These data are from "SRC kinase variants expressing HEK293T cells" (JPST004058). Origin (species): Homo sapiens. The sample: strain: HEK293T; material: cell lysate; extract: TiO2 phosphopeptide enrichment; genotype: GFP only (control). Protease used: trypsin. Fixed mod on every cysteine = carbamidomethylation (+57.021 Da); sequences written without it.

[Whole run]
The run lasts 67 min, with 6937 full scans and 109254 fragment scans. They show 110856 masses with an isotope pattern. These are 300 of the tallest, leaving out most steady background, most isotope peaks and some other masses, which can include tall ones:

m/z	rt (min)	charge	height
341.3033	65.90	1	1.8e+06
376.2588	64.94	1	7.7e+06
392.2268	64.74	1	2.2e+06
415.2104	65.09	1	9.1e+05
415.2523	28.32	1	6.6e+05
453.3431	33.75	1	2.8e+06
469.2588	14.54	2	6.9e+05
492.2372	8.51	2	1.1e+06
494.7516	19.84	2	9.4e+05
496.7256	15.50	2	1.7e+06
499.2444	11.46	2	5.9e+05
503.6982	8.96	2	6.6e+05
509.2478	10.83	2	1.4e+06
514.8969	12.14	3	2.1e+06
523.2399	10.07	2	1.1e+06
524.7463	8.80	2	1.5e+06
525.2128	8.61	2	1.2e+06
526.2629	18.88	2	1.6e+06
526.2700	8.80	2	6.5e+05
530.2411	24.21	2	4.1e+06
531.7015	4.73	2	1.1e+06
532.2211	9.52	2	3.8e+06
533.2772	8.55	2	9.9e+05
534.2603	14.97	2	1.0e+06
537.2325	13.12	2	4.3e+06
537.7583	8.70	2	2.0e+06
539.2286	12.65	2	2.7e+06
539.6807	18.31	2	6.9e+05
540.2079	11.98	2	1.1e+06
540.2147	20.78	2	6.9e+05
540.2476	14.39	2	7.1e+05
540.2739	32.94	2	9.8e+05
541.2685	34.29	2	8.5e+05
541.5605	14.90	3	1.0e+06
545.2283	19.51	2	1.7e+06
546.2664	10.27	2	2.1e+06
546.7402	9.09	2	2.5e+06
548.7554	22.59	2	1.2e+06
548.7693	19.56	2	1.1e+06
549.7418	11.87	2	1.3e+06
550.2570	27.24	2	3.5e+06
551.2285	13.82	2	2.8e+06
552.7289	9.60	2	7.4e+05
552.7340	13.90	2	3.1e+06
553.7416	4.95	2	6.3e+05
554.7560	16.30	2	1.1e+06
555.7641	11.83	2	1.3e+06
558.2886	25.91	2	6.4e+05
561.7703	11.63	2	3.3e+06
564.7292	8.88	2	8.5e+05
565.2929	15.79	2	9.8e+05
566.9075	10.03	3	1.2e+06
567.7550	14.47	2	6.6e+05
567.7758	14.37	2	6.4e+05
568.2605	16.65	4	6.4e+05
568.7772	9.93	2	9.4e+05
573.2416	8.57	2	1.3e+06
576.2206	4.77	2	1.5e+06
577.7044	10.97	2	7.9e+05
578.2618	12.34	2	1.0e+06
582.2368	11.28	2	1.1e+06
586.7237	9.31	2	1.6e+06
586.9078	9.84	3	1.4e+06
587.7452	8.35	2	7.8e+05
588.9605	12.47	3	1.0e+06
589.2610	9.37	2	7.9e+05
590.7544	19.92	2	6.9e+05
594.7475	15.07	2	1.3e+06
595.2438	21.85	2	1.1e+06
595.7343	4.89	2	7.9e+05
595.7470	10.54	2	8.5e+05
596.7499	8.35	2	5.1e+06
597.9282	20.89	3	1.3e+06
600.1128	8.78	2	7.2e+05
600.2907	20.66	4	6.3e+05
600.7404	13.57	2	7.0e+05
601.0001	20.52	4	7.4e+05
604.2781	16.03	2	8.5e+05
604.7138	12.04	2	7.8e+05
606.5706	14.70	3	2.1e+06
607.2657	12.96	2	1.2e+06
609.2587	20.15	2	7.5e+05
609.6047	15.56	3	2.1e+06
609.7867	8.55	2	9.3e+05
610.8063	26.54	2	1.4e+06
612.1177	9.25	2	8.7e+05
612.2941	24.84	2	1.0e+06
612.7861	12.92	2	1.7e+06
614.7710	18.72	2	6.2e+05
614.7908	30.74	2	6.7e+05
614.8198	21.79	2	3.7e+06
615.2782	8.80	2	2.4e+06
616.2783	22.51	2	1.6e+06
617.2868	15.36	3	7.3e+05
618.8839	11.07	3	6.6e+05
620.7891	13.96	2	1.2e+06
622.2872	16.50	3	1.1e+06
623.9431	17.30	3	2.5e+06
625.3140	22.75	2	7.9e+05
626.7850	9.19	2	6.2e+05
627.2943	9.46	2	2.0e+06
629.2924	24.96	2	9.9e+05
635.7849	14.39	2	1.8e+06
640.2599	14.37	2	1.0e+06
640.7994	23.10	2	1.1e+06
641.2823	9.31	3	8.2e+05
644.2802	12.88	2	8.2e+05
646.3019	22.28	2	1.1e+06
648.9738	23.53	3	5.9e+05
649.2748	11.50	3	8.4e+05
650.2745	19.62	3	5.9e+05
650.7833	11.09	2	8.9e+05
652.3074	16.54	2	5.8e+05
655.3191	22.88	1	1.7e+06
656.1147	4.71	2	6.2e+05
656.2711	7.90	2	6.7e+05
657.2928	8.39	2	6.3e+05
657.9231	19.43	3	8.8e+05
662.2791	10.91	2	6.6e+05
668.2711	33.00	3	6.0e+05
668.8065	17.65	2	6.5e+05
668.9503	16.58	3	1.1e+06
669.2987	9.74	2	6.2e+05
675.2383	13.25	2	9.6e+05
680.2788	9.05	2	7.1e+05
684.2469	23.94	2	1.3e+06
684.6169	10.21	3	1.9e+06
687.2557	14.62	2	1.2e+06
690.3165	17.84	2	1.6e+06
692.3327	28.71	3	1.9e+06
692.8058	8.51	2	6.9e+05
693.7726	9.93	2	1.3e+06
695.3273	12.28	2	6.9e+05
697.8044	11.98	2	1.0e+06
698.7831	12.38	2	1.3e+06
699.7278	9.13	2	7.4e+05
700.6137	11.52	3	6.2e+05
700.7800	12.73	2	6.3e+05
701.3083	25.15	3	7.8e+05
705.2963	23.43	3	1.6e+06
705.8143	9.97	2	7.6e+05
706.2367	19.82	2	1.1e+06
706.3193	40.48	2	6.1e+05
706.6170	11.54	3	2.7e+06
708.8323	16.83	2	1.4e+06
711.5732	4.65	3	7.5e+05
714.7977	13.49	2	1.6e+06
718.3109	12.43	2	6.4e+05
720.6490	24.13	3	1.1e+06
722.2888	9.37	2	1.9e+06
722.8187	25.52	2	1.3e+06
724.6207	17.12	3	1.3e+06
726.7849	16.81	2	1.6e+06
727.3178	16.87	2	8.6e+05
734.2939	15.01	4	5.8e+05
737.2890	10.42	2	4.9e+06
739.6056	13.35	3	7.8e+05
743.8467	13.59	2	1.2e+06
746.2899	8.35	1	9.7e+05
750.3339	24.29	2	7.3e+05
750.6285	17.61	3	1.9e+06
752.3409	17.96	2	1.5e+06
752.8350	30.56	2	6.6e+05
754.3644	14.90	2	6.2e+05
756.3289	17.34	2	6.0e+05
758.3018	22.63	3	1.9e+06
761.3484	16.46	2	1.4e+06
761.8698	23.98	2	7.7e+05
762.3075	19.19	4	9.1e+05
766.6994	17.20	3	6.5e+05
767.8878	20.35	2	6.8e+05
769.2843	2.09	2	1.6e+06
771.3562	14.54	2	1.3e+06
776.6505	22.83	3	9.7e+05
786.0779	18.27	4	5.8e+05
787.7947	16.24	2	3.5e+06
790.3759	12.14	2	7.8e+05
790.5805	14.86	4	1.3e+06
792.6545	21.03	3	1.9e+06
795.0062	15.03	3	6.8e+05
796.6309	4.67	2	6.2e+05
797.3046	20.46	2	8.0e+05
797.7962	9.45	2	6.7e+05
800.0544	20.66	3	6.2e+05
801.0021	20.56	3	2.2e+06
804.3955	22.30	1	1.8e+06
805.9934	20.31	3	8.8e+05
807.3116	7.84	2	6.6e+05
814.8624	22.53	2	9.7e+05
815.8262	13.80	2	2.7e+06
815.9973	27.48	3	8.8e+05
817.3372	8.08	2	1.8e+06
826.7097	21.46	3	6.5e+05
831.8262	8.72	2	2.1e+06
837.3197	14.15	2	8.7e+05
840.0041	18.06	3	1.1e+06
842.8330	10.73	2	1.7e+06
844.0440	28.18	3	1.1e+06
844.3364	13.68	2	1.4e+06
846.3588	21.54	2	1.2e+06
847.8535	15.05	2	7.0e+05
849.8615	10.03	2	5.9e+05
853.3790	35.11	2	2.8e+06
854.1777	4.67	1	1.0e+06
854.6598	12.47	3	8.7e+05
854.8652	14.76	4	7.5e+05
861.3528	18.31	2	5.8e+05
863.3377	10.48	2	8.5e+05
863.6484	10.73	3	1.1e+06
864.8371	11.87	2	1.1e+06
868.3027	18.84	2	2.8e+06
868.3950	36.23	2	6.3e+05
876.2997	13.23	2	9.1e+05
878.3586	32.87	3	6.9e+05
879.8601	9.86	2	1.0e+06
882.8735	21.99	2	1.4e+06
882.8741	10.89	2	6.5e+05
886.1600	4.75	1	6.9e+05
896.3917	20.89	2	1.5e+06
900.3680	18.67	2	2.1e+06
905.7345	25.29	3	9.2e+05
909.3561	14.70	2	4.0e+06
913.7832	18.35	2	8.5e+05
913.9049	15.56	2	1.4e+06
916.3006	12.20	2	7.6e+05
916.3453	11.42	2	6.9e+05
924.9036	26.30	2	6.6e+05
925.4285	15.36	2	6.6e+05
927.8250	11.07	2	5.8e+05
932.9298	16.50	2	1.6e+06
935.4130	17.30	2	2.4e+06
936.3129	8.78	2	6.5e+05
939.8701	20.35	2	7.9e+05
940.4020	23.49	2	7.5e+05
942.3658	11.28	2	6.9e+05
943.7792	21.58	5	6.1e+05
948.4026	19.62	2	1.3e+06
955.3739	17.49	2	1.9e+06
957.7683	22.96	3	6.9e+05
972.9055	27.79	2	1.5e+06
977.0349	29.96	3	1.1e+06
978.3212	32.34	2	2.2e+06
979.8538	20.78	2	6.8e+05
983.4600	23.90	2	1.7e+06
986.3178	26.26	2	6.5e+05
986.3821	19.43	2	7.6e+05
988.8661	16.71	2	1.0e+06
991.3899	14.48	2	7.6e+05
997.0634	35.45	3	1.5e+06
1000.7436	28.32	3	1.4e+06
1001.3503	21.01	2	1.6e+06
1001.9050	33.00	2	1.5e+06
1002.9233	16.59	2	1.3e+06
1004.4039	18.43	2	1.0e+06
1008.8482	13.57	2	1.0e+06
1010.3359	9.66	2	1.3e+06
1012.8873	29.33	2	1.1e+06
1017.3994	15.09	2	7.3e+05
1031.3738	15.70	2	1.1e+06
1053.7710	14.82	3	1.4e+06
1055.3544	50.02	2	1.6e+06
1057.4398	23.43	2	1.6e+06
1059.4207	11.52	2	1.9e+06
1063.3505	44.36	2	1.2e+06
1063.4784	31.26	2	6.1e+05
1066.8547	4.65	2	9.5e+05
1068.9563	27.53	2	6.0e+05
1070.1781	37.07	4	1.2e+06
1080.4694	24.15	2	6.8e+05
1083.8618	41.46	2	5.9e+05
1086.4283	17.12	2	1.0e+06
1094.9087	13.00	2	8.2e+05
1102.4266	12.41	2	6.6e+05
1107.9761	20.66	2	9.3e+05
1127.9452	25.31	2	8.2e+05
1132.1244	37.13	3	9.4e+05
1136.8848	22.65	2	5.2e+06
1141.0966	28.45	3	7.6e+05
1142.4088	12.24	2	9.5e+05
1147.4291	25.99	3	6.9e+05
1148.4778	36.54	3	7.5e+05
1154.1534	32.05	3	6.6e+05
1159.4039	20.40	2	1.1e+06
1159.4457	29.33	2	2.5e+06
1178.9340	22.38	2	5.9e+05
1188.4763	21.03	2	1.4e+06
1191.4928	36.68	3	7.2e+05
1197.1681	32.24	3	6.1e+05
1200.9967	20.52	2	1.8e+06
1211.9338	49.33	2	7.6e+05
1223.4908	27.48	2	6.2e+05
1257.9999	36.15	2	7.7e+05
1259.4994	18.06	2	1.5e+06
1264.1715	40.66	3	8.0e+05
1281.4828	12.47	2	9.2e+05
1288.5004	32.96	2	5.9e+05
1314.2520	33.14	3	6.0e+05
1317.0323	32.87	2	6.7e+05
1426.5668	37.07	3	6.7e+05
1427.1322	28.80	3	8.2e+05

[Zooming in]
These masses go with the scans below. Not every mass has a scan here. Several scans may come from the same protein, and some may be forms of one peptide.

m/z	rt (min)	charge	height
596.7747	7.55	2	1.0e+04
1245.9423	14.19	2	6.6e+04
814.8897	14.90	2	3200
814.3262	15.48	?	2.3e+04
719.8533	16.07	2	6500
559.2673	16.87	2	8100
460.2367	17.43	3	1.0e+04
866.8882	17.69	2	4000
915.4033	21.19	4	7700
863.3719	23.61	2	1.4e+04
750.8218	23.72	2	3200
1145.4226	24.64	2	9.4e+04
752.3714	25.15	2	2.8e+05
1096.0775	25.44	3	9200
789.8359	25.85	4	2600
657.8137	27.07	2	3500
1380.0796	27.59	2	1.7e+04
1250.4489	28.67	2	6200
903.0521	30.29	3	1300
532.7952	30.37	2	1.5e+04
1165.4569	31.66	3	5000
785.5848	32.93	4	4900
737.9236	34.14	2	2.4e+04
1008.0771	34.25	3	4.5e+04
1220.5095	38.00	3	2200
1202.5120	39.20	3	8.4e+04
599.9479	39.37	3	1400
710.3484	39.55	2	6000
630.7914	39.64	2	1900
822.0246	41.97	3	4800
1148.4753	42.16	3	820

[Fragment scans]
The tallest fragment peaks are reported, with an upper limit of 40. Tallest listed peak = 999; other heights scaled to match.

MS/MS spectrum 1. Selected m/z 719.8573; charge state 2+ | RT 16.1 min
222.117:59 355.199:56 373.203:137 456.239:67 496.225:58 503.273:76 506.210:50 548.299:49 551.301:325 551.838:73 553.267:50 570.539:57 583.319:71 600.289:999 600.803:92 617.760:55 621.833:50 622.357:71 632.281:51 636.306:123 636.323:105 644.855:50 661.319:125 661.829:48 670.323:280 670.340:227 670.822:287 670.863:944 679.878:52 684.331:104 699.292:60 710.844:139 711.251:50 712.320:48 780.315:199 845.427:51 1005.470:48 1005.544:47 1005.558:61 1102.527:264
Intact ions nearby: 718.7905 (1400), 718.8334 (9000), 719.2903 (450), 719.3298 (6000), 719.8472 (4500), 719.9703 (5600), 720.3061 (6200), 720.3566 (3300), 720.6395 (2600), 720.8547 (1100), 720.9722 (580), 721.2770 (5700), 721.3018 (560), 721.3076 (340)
Annotation: 373.203 (y3+ +PEK); 780.315 (y6+ +PET(ph)); 1005.470 (y8+ +PK); 1102.527 (y9+ +P); 600.289 (y10++ +P); 684.331 (y12++ +PA); 355.199 (y3-H2O+); 456.239 (y4-H3PO4+); 551.301 (y10-H3PO4++); 670.863 (precursor-H3PO4++); 710.844 (precursor-H2O++)
First choice: APAPPPKPET(ph)PEK
Assignment confidence: high, 99%
Also possible: n/a
From: Proline-rich protein 12 (PRR12, Q9ULL5)

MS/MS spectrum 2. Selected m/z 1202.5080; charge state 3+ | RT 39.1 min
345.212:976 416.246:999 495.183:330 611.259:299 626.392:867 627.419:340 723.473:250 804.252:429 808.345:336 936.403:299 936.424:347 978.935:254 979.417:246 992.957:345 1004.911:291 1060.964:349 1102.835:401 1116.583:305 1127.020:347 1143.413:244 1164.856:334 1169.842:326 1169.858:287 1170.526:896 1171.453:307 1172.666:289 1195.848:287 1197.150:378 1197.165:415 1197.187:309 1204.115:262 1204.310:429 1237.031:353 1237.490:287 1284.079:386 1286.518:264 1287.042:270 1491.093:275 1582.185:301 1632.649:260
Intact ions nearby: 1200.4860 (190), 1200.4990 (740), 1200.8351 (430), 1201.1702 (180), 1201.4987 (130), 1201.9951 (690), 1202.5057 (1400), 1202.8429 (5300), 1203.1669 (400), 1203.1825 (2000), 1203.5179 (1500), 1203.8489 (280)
Annotation: 345.212 (y3+ +PTK); 416.246 (y4+ +A); 626.392 (y6+ +PI); 979.417 (y17++); 1286.518 (y22++); 495.183 (b4+); 1169.858 (precursor-H3PO4+++)
First choice: YMAENPTAGVVQEEEEDNLEYDS(ph)DGNPIAPTK
Assignment confidence: low, 50%
Also possible: YMAENPTAGVVQEEEEDNLEY(ph)DSDGNPIAPTK (very low, 10%)
The doubt is over which residue is modified.
From: ATP-dependent RNA helicase DDX42 (DDX42, Q86XP3), if the peptide is right

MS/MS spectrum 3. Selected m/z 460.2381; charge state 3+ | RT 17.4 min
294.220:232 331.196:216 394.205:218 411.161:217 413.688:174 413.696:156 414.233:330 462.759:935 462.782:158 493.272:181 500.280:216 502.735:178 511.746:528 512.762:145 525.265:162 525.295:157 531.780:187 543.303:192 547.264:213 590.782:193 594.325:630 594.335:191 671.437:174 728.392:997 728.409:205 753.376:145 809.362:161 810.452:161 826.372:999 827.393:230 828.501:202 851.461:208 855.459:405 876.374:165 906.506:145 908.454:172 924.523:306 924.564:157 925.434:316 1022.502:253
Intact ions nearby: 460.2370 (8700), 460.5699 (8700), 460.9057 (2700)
Annotation: 331.196 (y3+ +PSK); 826.372 (y7+); 413.688 (y7++); 925.434 (y8+ +V); 511.746 (y9++ +P); 547.264 (y10++ +A); 590.782 (y11++ +S); 414.233 (y4-H3PO4+); 728.392 (y7-H3PO4+); 924.523 (y9-H3PO4+); 462.759 (y9-H3PO4++)
First choice: VVSAPVGKET(ph)PSK
Assignment confidence: medium, 75%
Also possible: VVSAPVGKETPS(ph)K (very low, 25%)
The doubt is over which residue is modified.
From: Origin recognition complex subunit 2 (ORC2, Q13416)

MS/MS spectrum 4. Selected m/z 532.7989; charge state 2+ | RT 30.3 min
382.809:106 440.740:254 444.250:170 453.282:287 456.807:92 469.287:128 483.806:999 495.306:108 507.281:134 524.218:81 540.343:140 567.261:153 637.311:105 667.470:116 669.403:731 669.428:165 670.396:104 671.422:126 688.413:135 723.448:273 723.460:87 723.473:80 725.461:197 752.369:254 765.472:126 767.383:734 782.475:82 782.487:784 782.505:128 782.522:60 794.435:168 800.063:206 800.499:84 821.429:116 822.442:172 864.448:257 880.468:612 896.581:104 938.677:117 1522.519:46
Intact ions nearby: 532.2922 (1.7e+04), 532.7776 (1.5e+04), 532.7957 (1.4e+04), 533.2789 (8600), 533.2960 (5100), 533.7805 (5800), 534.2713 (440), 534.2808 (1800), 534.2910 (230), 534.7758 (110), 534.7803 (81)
Annotation: 567.261 (y4+); 767.383 (y6+ +SL); 880.468 (y7+ +L); 440.740 (y7++); 821.429 (b7+); 469.287 (y4-H3PO4+); 669.403 (y6-H3PO4+); 782.487 (y7-H3PO4+); 723.448 (b7-H3PO4+); 483.806 (precursor-H3PO4++)
First choice: ALLSLRS(ph)PK
Assignment confidence: high, 99%
Also possible: n/a
From: Melanoma-associated antigen D2 (MAGED2, Q9UNF1)

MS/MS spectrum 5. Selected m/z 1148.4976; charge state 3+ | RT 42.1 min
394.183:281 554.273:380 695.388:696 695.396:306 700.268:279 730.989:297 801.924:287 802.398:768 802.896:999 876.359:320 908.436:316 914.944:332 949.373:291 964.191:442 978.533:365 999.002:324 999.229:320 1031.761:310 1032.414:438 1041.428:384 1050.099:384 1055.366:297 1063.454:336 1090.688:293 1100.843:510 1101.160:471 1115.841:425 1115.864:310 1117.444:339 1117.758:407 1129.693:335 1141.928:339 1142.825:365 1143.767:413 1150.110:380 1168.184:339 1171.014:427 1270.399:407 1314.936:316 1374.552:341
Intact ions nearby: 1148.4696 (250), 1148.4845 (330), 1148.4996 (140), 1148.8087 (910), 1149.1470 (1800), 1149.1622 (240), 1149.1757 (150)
Annotation: none
First choice: no reliable match

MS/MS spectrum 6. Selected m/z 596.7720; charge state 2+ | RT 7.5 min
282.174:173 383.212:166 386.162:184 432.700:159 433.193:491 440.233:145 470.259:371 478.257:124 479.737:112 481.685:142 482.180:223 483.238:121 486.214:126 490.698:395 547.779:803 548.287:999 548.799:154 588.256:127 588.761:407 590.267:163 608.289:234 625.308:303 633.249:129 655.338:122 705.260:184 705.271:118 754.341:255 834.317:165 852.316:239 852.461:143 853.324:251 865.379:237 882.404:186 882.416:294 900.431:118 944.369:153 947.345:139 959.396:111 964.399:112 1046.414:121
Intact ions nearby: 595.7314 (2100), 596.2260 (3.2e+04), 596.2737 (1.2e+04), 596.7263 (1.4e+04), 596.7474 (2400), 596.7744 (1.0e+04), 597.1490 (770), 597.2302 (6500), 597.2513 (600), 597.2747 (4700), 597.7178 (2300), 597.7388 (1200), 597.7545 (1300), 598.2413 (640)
Annotation: 852.316 (y7+); 490.698 (y8++ +Q); 470.259 (b4+); 655.338 (b6+ +QG); 959.396 (b8+ +S(ph)H); 1046.414 (b9+ +S); 440.233 (y4-H3PO4+); 625.308 (y6-H3PO4+); 705.271 (y6-H2O+); 754.341 (y7-H3PO4+); 834.317 (y7-H2O+); 882.404 (y8-H3PO4+); 481.685 (y8-H2O++); 482.180 (y8-NH3++); 547.779 (precursor-H3PO4++); 588.256 (precursor-NH3++); 853.324 (y7+ 13C)
First choice: LVQEQGS(ph)HSK
Assignment confidence: fairly high, 85%
Also possible: LVQEQGSHS(ph)K (very low, 15%)
The doubt is over which residue is modified.
From: Myosin-10 (MYH10, P35580)

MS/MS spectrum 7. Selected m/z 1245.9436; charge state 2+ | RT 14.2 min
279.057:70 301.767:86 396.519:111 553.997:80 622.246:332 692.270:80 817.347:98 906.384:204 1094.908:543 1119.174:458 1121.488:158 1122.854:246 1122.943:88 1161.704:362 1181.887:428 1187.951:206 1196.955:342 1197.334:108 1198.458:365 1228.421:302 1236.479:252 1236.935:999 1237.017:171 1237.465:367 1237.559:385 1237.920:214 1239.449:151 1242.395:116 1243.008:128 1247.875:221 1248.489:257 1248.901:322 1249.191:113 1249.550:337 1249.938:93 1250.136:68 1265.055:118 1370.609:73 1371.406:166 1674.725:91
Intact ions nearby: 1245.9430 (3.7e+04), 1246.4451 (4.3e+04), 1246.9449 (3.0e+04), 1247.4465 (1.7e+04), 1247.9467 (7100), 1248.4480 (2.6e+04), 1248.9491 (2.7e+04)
Annotation: none
First choice: none found

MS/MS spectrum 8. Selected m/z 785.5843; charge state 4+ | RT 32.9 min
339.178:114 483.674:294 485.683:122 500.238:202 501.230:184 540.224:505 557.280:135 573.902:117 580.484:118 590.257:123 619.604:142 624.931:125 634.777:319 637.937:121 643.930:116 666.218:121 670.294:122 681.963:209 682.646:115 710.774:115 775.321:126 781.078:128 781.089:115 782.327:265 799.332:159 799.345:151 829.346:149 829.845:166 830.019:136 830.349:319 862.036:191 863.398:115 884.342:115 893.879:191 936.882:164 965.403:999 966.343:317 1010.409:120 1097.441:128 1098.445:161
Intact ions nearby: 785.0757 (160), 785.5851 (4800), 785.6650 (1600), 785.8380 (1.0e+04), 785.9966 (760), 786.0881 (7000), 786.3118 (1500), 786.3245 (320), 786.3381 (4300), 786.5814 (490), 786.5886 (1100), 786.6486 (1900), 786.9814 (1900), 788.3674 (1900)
Annotation: 829.346 (y14++); 936.882 (y16++ +SQ); 624.931 (y16+++); 965.403 (y17++ +G); 643.930 (y17+++); 1097.441 (b9+); 799.332 (b14++); 799.345 (b7-H3PO4+); 966.343 (b8-H2O+); 483.674 (b8-H2O++); 500.238 (b9-H3PO4++); 540.224 (b9-H2O++); 781.078 (precursor-H2O++++); 829.845 (y14++ 13C); 830.349 (y14++ 13C2); 1098.445 (b9+ 13C)
First choice: KDS(ph)EEEVSLLGSQDIEEGNHQVEDGCR
Assignment confidence: low, 55%
Also possible: n/a
From: V-type proton ATPase 116 kDa subunit a 2 (ATP6V0A2, Q9Y487), if the peptide is right

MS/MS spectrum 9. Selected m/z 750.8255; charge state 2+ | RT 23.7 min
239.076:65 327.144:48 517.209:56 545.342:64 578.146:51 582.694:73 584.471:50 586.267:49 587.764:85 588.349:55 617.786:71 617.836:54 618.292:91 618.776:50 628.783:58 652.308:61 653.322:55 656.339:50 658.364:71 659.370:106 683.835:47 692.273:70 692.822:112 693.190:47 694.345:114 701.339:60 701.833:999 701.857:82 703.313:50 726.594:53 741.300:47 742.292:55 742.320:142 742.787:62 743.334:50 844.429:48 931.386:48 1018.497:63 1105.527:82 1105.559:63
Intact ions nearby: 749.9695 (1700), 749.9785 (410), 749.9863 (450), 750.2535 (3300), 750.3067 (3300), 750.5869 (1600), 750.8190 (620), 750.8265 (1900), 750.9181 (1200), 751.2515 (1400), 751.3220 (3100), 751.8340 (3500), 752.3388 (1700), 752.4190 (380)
Annotation: 658.364 (y6+); 844.429 (y8+ +GE); 1018.497 (y10+ +SS); 1105.527 (y11+ +S); 617.786 (y12++ +E); 628.783 (b13-H3PO4++); 239.076 (a2+); 701.833 (precursor-H3PO4++); 618.292 (y12++ 13C)
First choice: S(ph)VESSSGEAFHVGK
Assignment confidence: fairly high, 90%
Also possible: n/a
From: Alpha-2-HS-glycoprotein (AHSG, P12763, Bos taurus), a common contaminant

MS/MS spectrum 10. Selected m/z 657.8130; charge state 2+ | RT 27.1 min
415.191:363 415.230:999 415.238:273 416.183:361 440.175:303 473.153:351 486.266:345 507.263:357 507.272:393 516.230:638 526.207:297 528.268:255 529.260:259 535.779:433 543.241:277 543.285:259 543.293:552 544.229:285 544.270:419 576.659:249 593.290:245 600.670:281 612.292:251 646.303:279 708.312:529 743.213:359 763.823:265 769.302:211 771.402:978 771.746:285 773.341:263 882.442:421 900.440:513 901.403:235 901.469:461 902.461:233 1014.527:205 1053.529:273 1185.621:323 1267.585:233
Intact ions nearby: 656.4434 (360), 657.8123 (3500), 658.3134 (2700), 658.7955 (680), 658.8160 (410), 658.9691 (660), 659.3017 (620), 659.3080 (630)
Annotation: 415.230 (y5+); 486.266 (y6+ +A); 543.285 (y7+ +G); 771.402 (y9+ +LD); 900.440 (y10+ +E); 507.263 (y11++ +L); 535.779 (y12++ +G); 593.290 (y13++ +D); 544.229 (b5+); 882.442 (y10-H2O+); 1053.529 (y12-NH3+); 526.207 (b5-H2O+); 516.230 (a5+)
First choice: EDGLELDGAPGGGK
Assignment confidence: high, 99%
Also possible: n/a
From: Protein RCC2 (RCC2, Q9P258)

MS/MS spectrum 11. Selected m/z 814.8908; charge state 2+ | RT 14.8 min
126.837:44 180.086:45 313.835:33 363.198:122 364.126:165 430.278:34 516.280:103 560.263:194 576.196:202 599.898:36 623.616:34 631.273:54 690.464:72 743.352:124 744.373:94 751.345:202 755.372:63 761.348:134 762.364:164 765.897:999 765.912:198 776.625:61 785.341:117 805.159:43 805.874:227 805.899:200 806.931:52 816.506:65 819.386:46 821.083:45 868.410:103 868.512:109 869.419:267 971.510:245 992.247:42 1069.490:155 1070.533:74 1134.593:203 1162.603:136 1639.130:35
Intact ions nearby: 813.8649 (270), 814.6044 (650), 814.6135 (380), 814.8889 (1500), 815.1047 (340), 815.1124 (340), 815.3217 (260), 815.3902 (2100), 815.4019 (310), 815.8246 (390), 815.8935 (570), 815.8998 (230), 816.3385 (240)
Annotation: 761.348 (y7+); 1069.490 (y10+ +PPN); 560.263 (b4+); 868.410 (b7+ +PPN); 743.352 (y7-H2O+); 765.897 (precursor-H3PO4++); 805.874 (precursor-H2O++); 364.126 (PVS(ph) internal)
First choice: RHEHPPNPPVS(ph)PGK
Assignment confidence: low, 60%
Also possible: n/a
From: Activating transcription factor 7-interacting protein 1 (ATF7IP, Q6VMQ6), if the peptide is right

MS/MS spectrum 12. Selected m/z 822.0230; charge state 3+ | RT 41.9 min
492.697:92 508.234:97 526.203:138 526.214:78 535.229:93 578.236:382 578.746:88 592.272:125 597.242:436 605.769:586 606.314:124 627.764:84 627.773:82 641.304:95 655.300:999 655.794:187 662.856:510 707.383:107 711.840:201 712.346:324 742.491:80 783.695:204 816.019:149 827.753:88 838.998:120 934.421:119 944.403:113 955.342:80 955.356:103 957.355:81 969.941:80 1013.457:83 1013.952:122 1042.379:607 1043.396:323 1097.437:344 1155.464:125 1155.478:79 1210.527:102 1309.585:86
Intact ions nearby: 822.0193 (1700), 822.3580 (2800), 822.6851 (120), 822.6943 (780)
Annotation: 526.203 (y4+); 597.242 (y5+ +A); 1097.437 (y11+); 1210.527 (y12+ +L); 605.769 (y12++); 627.773 (b11++); 934.421 (b18++); 969.941 (b19++ +A); 816.019 (precursor-H2O+++)
First choice: (pyro)-QSGSFRYLQGM(ox)LEAGEGGAPSS(ph)R
Assignment confidence: very low, 30%
Also possible: (pyro)-QSGSFRYLQGM(ox)LEAGEGGAPS(ph)SR (very low, 30%)
The doubt is over which residue is modified.
From: Isoform 2 of PDZ and LIM domain protein 4 (PDLIM4, P50479-2), if the peptide is right

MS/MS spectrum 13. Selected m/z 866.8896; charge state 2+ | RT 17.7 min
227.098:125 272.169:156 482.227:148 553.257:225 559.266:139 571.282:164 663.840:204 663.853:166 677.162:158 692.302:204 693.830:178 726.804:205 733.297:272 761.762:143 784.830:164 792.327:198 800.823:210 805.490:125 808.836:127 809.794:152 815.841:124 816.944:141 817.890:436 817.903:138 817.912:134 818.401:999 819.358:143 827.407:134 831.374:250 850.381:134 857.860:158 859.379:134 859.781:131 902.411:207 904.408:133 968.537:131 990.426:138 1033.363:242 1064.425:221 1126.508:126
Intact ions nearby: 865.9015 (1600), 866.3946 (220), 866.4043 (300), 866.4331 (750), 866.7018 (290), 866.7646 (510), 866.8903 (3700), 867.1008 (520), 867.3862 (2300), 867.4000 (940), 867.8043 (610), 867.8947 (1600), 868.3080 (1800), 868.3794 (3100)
Annotation: 272.169 (y2+ +PR); 902.411 (y8+); 693.830 (y13++); 1126.508 (b12+); 817.903 (precursor-H3PO4++)
First choice: SGSDAGEARPPTPAS(ph)PR
Assignment confidence: fairly high, 90%
Also possible: n/a
From: Signal-induced proliferation-associated protein 1 (SIPA1, Q96FS4)

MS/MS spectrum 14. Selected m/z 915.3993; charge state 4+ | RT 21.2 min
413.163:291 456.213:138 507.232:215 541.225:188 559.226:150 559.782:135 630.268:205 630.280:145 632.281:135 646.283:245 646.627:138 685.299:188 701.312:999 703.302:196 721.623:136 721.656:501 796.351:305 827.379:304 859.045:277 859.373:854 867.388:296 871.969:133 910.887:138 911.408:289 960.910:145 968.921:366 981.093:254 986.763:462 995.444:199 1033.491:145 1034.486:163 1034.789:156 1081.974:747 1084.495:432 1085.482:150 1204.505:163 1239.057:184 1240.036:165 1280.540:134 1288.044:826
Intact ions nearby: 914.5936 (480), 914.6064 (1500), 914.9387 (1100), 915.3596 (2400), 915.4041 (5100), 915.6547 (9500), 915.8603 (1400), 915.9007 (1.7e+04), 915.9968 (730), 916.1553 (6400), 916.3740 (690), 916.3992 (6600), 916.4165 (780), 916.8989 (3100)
Annotation: 968.921 (y17++); 646.283 (y17+++); 1081.974 (y19++ +PE); 721.656 (y19+++); 1288.044 (y23++); 859.045 (y23+++); 986.763 (y27+++); 559.226 (b5+); 630.268 (b6+ +A); 701.312 (b7+ +A); 1084.495 (b11+); 911.408 (y16-H2O++); 1239.057 (y23-H3PO4++); 413.163 (b4-NH3+); 541.225 (b5-H2O+); 867.388 (b9-H2O+); 995.444 (b10-H2O+); 910.887 (precursor-H2O++++); 456.213 (PESAA internal)
First choice: AQETEAAPSQAPADEPEPESAAAQSQENQDT(ph)RPK
Assignment confidence: low, 40%
Also possible: AQETEAAPSQAPADEPEPESAAAQS(ph)QENQDTRPK (very low, 15%); AQETEAAPSQAPADEPEPES(ph)AAAQSQENQDTRPK (very low, 5%)
The doubt is over which residue is modified.
From: Melanoma-associated antigen D2 (MAGED2, Q9UNF1), if the peptide is right

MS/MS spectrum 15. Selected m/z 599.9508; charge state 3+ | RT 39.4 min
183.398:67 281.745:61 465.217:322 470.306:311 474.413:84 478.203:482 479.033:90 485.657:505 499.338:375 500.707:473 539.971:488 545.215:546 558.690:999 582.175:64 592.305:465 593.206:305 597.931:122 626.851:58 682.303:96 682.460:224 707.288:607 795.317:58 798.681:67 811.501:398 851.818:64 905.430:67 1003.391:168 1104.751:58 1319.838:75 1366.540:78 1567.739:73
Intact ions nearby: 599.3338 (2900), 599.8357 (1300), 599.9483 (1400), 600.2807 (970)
Annotation: 682.460 (y6+); 811.501 (y7+ +E); 558.690 (b9++); 707.288 (b12++ +ALL); 593.206 (b5-H3PO4+); 485.657 (b8-NH3++); 545.215 (b10-H3PO4++)
First choice: ARS(ph)ES(ph)PQAEALLLPR
Assignment confidence: fairly high, 90%
Also possible: n/a
From: a variant or close relative of Sterile alpha motif domain-containing protein 11 (SAMD11, Q96NU1)

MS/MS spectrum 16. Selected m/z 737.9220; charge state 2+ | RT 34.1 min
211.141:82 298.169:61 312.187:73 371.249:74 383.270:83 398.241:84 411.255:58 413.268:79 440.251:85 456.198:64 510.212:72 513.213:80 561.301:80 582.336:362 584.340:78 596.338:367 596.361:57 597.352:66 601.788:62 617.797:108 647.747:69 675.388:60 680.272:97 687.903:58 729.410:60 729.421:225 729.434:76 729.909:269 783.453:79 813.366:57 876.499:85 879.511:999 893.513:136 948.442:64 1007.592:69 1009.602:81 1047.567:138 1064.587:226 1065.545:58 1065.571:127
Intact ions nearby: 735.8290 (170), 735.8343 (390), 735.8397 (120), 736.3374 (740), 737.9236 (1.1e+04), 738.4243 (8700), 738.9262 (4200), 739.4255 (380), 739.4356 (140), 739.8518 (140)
Annotation: 582.336 (y6+); 879.511 (y9+ +PSI); 440.251 (y9++); 1064.587 (y11+ +GQ); 312.187 (b3+ +TPI); 411.255 (b4+ +V); 596.338 (b6+ +GQ); 893.513 (b9+ +PSI); 1047.567 (b11+ +PG); 675.388 (b7-H2O+); 876.499 (b9-NH3+); 729.410 (precursor-NH3++); 398.241 (IVGQ internal)
First choice: TPIVGQPSIPGGPVR
Assignment confidence: fairly high, 90%
Also possible: n/a
From: Alpha-2-HS-glycoprotein (AHSG, P12763, Bos taurus), a common contaminant

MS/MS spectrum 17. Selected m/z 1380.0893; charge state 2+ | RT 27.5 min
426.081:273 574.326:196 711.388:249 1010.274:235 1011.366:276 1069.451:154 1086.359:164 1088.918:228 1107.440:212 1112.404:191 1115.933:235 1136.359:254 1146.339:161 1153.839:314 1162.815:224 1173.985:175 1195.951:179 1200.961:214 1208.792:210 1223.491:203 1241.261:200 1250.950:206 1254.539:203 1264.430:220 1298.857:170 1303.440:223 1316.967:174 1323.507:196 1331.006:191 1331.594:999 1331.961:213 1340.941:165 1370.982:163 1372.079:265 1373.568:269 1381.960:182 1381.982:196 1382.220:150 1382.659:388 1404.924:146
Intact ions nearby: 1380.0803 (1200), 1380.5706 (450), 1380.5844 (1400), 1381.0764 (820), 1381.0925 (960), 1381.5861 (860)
Annotation: none
First choice: not identified

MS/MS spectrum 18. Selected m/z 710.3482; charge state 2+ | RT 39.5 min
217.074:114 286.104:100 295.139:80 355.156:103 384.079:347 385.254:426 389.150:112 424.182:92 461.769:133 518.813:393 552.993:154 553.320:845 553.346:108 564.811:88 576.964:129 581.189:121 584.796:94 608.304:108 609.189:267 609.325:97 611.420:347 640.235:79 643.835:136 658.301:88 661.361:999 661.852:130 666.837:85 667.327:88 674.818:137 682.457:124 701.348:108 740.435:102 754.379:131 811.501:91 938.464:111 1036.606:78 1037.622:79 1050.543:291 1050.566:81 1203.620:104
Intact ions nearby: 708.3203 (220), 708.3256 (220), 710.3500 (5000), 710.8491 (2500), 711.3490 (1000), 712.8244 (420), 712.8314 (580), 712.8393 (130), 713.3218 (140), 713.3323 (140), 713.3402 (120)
Annotation: 385.254 (y3+ +LPR); 611.420 (y5+ +LL); 682.457 (y6+ +A); 811.501 (y7+ +E); 1036.606 (y9+ +PQ); 518.813 (y9++); 1203.620 (y10+ +S(ph)); 666.837 (y11++ +E); 384.079 (b3+ +SES(ph)); 609.189 (b5+ +PQ); 461.769 (y8-NH3++); 553.320 (y10-H3PO4++); 286.104 (b3-H3PO4+); 1050.543 (b10-H3PO4+); 661.361 (precursor-H3PO4++); 701.348 (precursor-H2O++)
First choice: SES(ph)PQEALLLPR
Assignment confidence: fairly high, 95%
Also possible: n/a
From: Sterile alpha motif domain-containing protein 11 (SAMD11, Q96NU1)

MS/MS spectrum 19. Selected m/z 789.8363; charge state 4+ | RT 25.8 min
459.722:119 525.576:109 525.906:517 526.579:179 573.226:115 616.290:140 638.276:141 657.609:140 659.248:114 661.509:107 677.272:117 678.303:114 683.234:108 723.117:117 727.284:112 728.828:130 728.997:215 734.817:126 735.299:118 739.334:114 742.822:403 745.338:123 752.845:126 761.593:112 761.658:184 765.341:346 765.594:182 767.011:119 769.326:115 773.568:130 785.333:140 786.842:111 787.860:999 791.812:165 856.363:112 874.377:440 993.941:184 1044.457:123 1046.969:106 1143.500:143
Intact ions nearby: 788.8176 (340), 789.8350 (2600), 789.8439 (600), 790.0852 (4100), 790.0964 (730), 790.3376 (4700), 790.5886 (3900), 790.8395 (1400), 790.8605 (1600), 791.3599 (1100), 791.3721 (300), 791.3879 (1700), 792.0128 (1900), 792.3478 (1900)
Annotation: 459.722 (y7++); 739.334 (y14++); 787.860 (y15++ +P); 525.576 (y15+++); 761.658 (y21+++); 616.290 (b6+); 745.338 (b7+ +E); 874.377 (b8+ +E); 791.812 (b14++); 993.941 (y19-H3PO4++); 1044.457 (y20-H3PO4++); 856.363 (b8-H2O+); 742.822 (b14-H3PO4++); 765.341 (precursor-H3PO4++++); 785.333 (precursor-H2O++++); 765.594 (precursor-H3PO4++++ 13C)
First choice: SKEGDVEEPTDDS(ph)LPTTGDAGGREPMEEK
Assignment confidence: medium, 80%
Also possible: SKEGDVEEPT(ph)DDSLPTTGDAGGREPMEEK (very low, 5%)
The doubt is over which residue is modified.
From: General transcription factor 3C polypeptide 4 (GTF3C4, Q9UKN8)

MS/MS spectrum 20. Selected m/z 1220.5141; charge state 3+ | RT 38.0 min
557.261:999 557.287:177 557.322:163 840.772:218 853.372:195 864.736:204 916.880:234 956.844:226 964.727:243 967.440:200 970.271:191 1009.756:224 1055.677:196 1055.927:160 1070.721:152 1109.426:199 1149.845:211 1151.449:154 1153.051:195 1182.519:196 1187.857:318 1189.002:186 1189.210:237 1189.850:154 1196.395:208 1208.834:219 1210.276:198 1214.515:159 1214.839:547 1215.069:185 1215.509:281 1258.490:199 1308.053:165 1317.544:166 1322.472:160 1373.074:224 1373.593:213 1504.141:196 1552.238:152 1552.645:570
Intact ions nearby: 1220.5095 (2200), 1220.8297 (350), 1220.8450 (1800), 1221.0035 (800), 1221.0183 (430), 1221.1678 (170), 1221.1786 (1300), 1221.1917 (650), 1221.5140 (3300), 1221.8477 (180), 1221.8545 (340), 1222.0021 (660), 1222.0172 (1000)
Annotation: none
First choice: no confident match

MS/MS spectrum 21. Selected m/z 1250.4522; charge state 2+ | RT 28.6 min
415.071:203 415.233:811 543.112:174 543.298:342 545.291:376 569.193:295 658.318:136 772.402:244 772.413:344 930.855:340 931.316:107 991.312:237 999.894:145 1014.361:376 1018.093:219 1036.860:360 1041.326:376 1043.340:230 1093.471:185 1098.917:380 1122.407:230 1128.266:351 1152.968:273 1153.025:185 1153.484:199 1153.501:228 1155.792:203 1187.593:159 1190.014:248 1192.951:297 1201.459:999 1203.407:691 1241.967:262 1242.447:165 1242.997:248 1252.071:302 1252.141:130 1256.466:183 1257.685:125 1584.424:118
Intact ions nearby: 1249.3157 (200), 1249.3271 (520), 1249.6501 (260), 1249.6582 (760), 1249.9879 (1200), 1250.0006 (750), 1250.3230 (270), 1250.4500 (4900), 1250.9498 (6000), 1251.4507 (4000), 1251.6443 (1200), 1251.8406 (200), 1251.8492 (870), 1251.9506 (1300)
Annotation: none
First choice: no peptide assigned

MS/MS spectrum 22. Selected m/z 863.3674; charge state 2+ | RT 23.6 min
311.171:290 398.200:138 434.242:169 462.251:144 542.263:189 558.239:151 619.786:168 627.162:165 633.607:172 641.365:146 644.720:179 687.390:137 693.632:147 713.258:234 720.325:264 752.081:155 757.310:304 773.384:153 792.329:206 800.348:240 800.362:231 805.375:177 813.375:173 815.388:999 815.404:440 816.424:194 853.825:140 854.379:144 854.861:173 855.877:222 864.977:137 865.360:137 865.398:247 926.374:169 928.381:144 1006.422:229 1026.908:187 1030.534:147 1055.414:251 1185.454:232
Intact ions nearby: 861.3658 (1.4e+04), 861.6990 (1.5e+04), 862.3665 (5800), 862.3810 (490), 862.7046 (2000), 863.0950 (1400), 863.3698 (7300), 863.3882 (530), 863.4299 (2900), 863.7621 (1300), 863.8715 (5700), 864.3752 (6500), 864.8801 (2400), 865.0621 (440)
Annotation: 926.374 (y9+); 1055.414 (y10+ +E); 792.329 (y15++); 800.362 (b8+); 854.861 (precursor-NH3++)
First choice: AAAAAWEEPSS(ph)GNGTAR
Assignment confidence: very low, 35%
Also possible: AAAAAWEEPS(ph)SGNGTAR (very low, 30%); AAAAAWEEPSSGNGT(ph)AR (very low, 25%)
The doubt is over which residue is modified.
From: Protein RCC2 (RCC2, Q9P258)

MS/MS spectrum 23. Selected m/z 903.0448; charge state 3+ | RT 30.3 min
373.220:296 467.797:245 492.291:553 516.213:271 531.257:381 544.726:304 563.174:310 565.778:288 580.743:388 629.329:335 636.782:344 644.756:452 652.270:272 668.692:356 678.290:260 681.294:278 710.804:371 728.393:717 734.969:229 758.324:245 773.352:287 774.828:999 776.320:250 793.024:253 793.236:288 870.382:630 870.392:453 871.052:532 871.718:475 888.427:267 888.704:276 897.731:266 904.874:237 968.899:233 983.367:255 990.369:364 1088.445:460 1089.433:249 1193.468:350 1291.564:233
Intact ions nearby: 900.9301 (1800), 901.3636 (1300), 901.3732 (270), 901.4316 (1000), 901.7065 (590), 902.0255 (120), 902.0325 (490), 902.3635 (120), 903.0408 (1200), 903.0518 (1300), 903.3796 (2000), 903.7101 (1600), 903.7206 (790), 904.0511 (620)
Annotation: 492.291 (y4+); 516.213 (y9++); 1088.445 (y10+ +G); 544.726 (y10++); 644.756 (y12++ +EA); 990.369 (y18++); 629.329 (b6+); 728.393 (b7+ +V); 888.427 (b8+ +C); 774.828 (b14++); 1193.468 (b23++); 531.257 (y11-H3PO4++); 636.782 (b12-H2O++); 870.382 (precursor-H3PO4+++)
First choice: KQETAAVCGETDEEAGES(ph)GGEGIFR
Assignment confidence: fairly high, 90%
Also possible: n/a
From: Proline-rich protein 12 (PRR12, Q9ULL5)

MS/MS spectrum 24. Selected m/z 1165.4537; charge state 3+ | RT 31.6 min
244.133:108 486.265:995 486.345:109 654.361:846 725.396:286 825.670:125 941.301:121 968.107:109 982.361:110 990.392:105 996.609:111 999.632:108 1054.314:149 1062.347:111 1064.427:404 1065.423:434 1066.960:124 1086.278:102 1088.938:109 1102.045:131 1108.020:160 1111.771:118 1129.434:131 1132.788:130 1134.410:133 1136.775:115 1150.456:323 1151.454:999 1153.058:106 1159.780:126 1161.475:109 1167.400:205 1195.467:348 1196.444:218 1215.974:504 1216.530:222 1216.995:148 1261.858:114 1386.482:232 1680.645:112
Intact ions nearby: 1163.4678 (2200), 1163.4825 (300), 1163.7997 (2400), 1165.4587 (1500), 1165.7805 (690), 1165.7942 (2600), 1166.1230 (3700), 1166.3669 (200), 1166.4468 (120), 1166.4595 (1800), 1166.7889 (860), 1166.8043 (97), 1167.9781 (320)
Annotation: 486.265 (y6+); 654.361 (y8+ +PA); 725.396 (y9+ +A); 1150.456 (y23++); 1215.974 (y24++ +M); 1064.427 (b9+); 1195.467 (b10+ +M); 1132.788 (precursor-H3PO4+++); 1159.780 (precursor-NH3+++); 1065.423 (b9+ 13C)
First choice: EAELES(ph)PEVMPEEEDEDDEDGGEEAPAPGGAGK
Assignment confidence: low, 60%
Also possible: n/a
From: SURP and G-patch domain-containing protein 2 (SUGP2, Q8IX01), if the peptide is right

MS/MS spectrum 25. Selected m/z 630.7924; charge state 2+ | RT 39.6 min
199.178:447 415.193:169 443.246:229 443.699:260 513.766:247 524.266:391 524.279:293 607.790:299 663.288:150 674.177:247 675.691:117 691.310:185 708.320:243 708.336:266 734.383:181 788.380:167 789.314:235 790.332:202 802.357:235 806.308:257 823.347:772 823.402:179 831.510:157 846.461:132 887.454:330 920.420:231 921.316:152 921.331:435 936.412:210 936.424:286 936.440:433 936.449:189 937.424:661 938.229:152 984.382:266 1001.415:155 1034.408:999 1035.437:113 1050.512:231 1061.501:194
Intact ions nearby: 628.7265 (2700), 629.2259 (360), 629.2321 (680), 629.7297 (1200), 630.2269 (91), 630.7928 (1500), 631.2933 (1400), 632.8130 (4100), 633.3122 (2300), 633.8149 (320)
Annotation: 524.266 (y4+); 806.308 (y6+ +DS(ph)); 921.331 (y7+ +D); 1034.408 (y8+ +L); 708.320 (y6-H3PO4+); 823.347 (y7-H3PO4+); 936.424 (y8-H3PO4+); 199.178 (a2+)
First choice: LLLDDS(ph)FETK
Assignment confidence: low, 45%
Also possible: LLLDDSFET(ph)K (low, 40%)
The doubt is over which residue is modified.
From: Phosphatidylinositol 4-phosphate 3-kinase C2 domain-containing subunit alpha (PIK3C2A, O00443)

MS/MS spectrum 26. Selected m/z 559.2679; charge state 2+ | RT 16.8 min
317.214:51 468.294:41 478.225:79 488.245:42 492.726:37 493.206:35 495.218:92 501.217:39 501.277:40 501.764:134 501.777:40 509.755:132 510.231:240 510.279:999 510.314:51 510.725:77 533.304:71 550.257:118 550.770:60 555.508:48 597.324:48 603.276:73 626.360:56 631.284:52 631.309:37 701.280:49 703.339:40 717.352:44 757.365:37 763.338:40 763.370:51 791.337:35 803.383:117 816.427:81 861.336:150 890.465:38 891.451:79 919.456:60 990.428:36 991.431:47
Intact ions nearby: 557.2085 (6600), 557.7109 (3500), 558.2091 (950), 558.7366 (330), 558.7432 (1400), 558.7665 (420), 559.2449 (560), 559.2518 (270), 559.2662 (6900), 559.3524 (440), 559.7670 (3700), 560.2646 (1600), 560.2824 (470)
Annotation: 317.214 (y3+ +LGK); 631.284 (y5+ +S(ph)F); 861.336 (y7+ +DD); 495.218 (y8++ +K); 533.304 (y5-H3PO4+); 763.370 (y7-H3PO4+); 891.451 (y8-H3PO4+); 703.339 (b6-H3PO4+); 816.427 (b7-H3PO4+); 510.279 (precursor-H3PO4++); 550.257 (precursor-H2O++)
First choice: KKDDS(ph)FLGK
Assignment confidence: high, 99%
Also possible: n/a
From: Alpha-parvin (PARVA, Q9NVD7)

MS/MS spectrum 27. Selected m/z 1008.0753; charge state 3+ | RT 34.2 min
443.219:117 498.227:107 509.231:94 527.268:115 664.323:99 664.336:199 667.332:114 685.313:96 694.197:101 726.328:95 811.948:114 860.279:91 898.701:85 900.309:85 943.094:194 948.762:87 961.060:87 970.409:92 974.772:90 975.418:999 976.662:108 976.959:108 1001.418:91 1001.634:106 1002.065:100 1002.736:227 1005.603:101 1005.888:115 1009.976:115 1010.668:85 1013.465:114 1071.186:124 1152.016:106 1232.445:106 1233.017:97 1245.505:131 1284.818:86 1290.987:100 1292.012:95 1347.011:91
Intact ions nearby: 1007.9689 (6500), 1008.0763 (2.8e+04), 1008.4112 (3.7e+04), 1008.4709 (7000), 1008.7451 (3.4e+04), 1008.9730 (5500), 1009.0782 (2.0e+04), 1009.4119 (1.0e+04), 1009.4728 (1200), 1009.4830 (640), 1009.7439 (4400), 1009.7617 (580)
Annotation: 664.336 (y6+); 1013.465 (y9+ +PHD); 443.219 (b5+); 900.309 (b15++); 498.227 (y9-H2O++); 975.418 (precursor-H3PO4+++); 1002.065 (precursor-H2O+++)
First choice: SGGLQT(ph)PECLS(ph)REGS(ph)PIPHDPEFGSK
Assignment confidence: very low, 25%
Also possible: S(ph)GGLQT(ph)PECLSREGS(ph)PIPHDPEFGSK (very low, 15%); S(ph)GGLQTPECLS(ph)REGS(ph)PIPHDPEFGSK (very low, 5%); S(ph)GGLQT(ph)PECLS(ph)REGSPIPHDPEFGSK (very low, 5%)
The doubt is over which residue is modified.
From: Forkhead box protein K1 (FOXK1, P85037), if the peptide is right

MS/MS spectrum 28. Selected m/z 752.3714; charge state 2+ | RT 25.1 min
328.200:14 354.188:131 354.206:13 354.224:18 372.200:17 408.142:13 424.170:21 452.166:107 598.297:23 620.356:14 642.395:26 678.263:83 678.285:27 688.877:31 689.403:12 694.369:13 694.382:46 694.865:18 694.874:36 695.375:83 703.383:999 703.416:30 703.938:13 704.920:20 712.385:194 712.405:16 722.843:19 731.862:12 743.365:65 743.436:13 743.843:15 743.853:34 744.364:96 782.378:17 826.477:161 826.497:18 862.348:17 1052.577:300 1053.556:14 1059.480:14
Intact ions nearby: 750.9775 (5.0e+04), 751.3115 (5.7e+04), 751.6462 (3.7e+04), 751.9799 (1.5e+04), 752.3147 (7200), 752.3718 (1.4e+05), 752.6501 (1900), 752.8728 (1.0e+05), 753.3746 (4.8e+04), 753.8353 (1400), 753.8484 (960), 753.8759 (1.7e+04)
Annotation: 642.395 (y6+); 826.477 (y8+ +PS); 1052.577 (y10+ +PE); 452.166 (b3+ +RQS(ph)); 678.263 (b5+ +PE); 862.348 (b7+ +PS); 328.200 (y3-NH3+); 712.405 (y7-NH3+); 354.188 (b3-H3PO4+); 424.170 (a3+); 703.383 (precursor-H3PO4++); 743.365 (precursor-H2O++); 743.853 (precursor-NH3++)
First choice: RQS(ph)PEPSPVTLGR
Assignment confidence: fairly high, 90%
Also possible: n/a
From: Bromodomain adjacent to zinc finger domain protein 1A (BAZ1A, Q9NRL2)

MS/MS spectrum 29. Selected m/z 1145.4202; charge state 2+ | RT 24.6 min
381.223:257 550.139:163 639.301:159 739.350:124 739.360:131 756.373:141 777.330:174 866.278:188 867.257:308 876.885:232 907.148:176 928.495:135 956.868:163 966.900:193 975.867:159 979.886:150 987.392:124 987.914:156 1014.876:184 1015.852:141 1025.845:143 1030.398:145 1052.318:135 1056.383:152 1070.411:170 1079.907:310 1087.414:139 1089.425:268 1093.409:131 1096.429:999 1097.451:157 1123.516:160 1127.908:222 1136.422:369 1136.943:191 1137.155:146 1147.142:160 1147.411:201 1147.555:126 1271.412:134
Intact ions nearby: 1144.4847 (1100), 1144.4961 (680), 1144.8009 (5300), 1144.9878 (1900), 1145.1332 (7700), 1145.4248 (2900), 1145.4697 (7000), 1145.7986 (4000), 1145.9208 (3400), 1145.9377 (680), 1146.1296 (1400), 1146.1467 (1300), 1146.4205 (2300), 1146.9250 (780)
Annotation: 1052.318 (y9+); 756.373 (b6+); 1123.516 (b9+ +S(ph)LS); 777.330 (b13++); 956.868 (b16++ +DED); 975.867 (y17-H3PO4++); 1015.852 (y17-H2O++); 381.223 (b3-NH3+); 739.360 (b6-NH3+); 1096.429 (precursor-H3PO4++); 1136.422 (precursor-H2O++)
First choice: QIRPCTS(ph)LSDGEEDEDDED
Assignment confidence: very low, 35%
Also possible: QIRPCTSLS(ph)DGEEDEDDED (very low, 30%); QIRPCT(ph)SLSDGEEDEDDED (very low, 5%)
The doubt is over which residue is modified.
From: Ubiquitin thioesterase ZRANB1 (ZRANB1, Q9UGI0), if the peptide is right

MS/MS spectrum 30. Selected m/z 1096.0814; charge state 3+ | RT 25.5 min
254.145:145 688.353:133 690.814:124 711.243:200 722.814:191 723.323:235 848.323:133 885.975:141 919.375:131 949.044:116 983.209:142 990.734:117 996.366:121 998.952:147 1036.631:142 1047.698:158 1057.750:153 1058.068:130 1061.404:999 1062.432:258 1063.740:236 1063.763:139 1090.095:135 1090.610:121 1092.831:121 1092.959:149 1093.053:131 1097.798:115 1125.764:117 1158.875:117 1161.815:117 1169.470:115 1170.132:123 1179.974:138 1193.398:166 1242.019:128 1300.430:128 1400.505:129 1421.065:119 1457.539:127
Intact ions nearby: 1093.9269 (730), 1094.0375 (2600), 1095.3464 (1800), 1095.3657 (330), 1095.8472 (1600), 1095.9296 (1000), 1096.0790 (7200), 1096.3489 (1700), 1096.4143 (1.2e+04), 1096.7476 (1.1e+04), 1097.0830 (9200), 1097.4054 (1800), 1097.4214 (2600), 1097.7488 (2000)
Annotation: none
First choice: none found

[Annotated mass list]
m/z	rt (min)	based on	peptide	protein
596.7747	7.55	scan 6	LVQEQGS(ph)HSK (site uncertain)	MYH10
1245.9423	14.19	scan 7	unlabelled	-
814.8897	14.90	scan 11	RHEHPPNPPVS(ph)PGK (uncertain)	ATF7IP, if the peptide is right
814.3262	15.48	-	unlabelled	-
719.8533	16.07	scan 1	APAPPPKPET(ph)PEK	PRR12
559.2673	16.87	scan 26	KKDDS(ph)FLGK	PARVA
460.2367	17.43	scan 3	VVSAPVGKET(ph)PSK (site uncertain)	ORC2
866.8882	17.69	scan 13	SGSDAGEARPPTPAS(ph)PR	SIPA1
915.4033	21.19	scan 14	AQETEAAPSQAPADEPEPESAAAQSQENQDT(ph)RPK (only a guess)	MAGED2, if the peptide is right
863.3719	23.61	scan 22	AAAAAWEEPSS(ph)GNGTAR (site uncertain)	RCC2
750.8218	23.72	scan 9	S(ph)VESSSGEAFHVGK	AHSG of Bos taurus, a contaminant
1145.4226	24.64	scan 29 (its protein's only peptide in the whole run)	QIRPCTS(ph)LSDGEEDEDDED (only a guess)	ZRANB1, if the peptide is right (rests on one peptide)
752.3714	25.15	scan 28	RQS(ph)PEPSPVTLGR	BAZ1A
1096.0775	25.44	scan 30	unlabelled	-
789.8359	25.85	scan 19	SKEGDVEEPTDDS(ph)LPTTGDAGGREPMEEK (site uncertain)	GTF3C4
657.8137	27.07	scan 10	EDGLELDGAPGGGK	RCC2
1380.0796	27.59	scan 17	unlabelled	-
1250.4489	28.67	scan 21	unlabelled	-
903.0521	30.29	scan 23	KQETAAVCGETDEEAGES(ph)GGEGIFR	PRR12
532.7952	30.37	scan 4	ALLSLRS(ph)PK	MAGED2
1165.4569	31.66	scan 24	EAELES(ph)PEVMPEEEDEDDEDGGEEAPAPGGAGK (uncertain)	SUGP2, if the peptide is right
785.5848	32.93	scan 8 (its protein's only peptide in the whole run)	KDS(ph)EEEVSLLGSQDIEEGNHQVEDGCR (uncertain)	ATP6V0A2, if the peptide is right (rests on one peptide)
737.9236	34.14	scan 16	TPIVGQPSIPGGPVR	AHSG of Bos taurus, a contaminant
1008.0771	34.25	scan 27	SGGLQT(ph)PECLS(ph)REGS(ph)PIPHDPEFGSK (only a guess)	FOXK1, if the peptide is right
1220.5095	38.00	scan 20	unlabelled	-
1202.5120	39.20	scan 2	YMAENPTAGVVQEEEEDNLEYDS(ph)DGNPIAPTK (only a guess)	DDX42, if the peptide is right
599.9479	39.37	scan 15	ARS(ph)ES(ph)PQAEALLLPR	a variant or close relative of SAMD11
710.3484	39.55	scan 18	SES(ph)PQEALLLPR	SAMD11
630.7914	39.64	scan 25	LLLDDS(ph)FETK (site uncertain)	PIK3C2A
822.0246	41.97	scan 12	(pyro)-QSGSFRYLQGM(ox)LEAGEGGAPSS(ph)R (only a guess)	PDLIM4, if the peptide is right
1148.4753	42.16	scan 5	unlabelled	-

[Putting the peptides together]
- Scans 1 and 23: 2 peptides of Proline-rich protein 12 (PRR12, Q9ULL5). These scans cover residues 1551-1575 and 1696-1708 of its 2036 residues.
- Scans 9 and 16: 2 peptides of Alpha-2-HS-glycoprotein (AHSG, P12763, Bos taurus), a common contaminant. These scans cover residues 320-348 of its 359 residues.
- Scans 10 and 22: 2 peptides of Protein RCC2 (RCC2, Q9P258). These scans cover residues 6-22 and 54-67 of its 522 residues.
- Scans 15 and 18: 2 peptides of Sterile alpha motif domain-containing protein 11 (SAMD11, Q96NU1) or of its close relatives.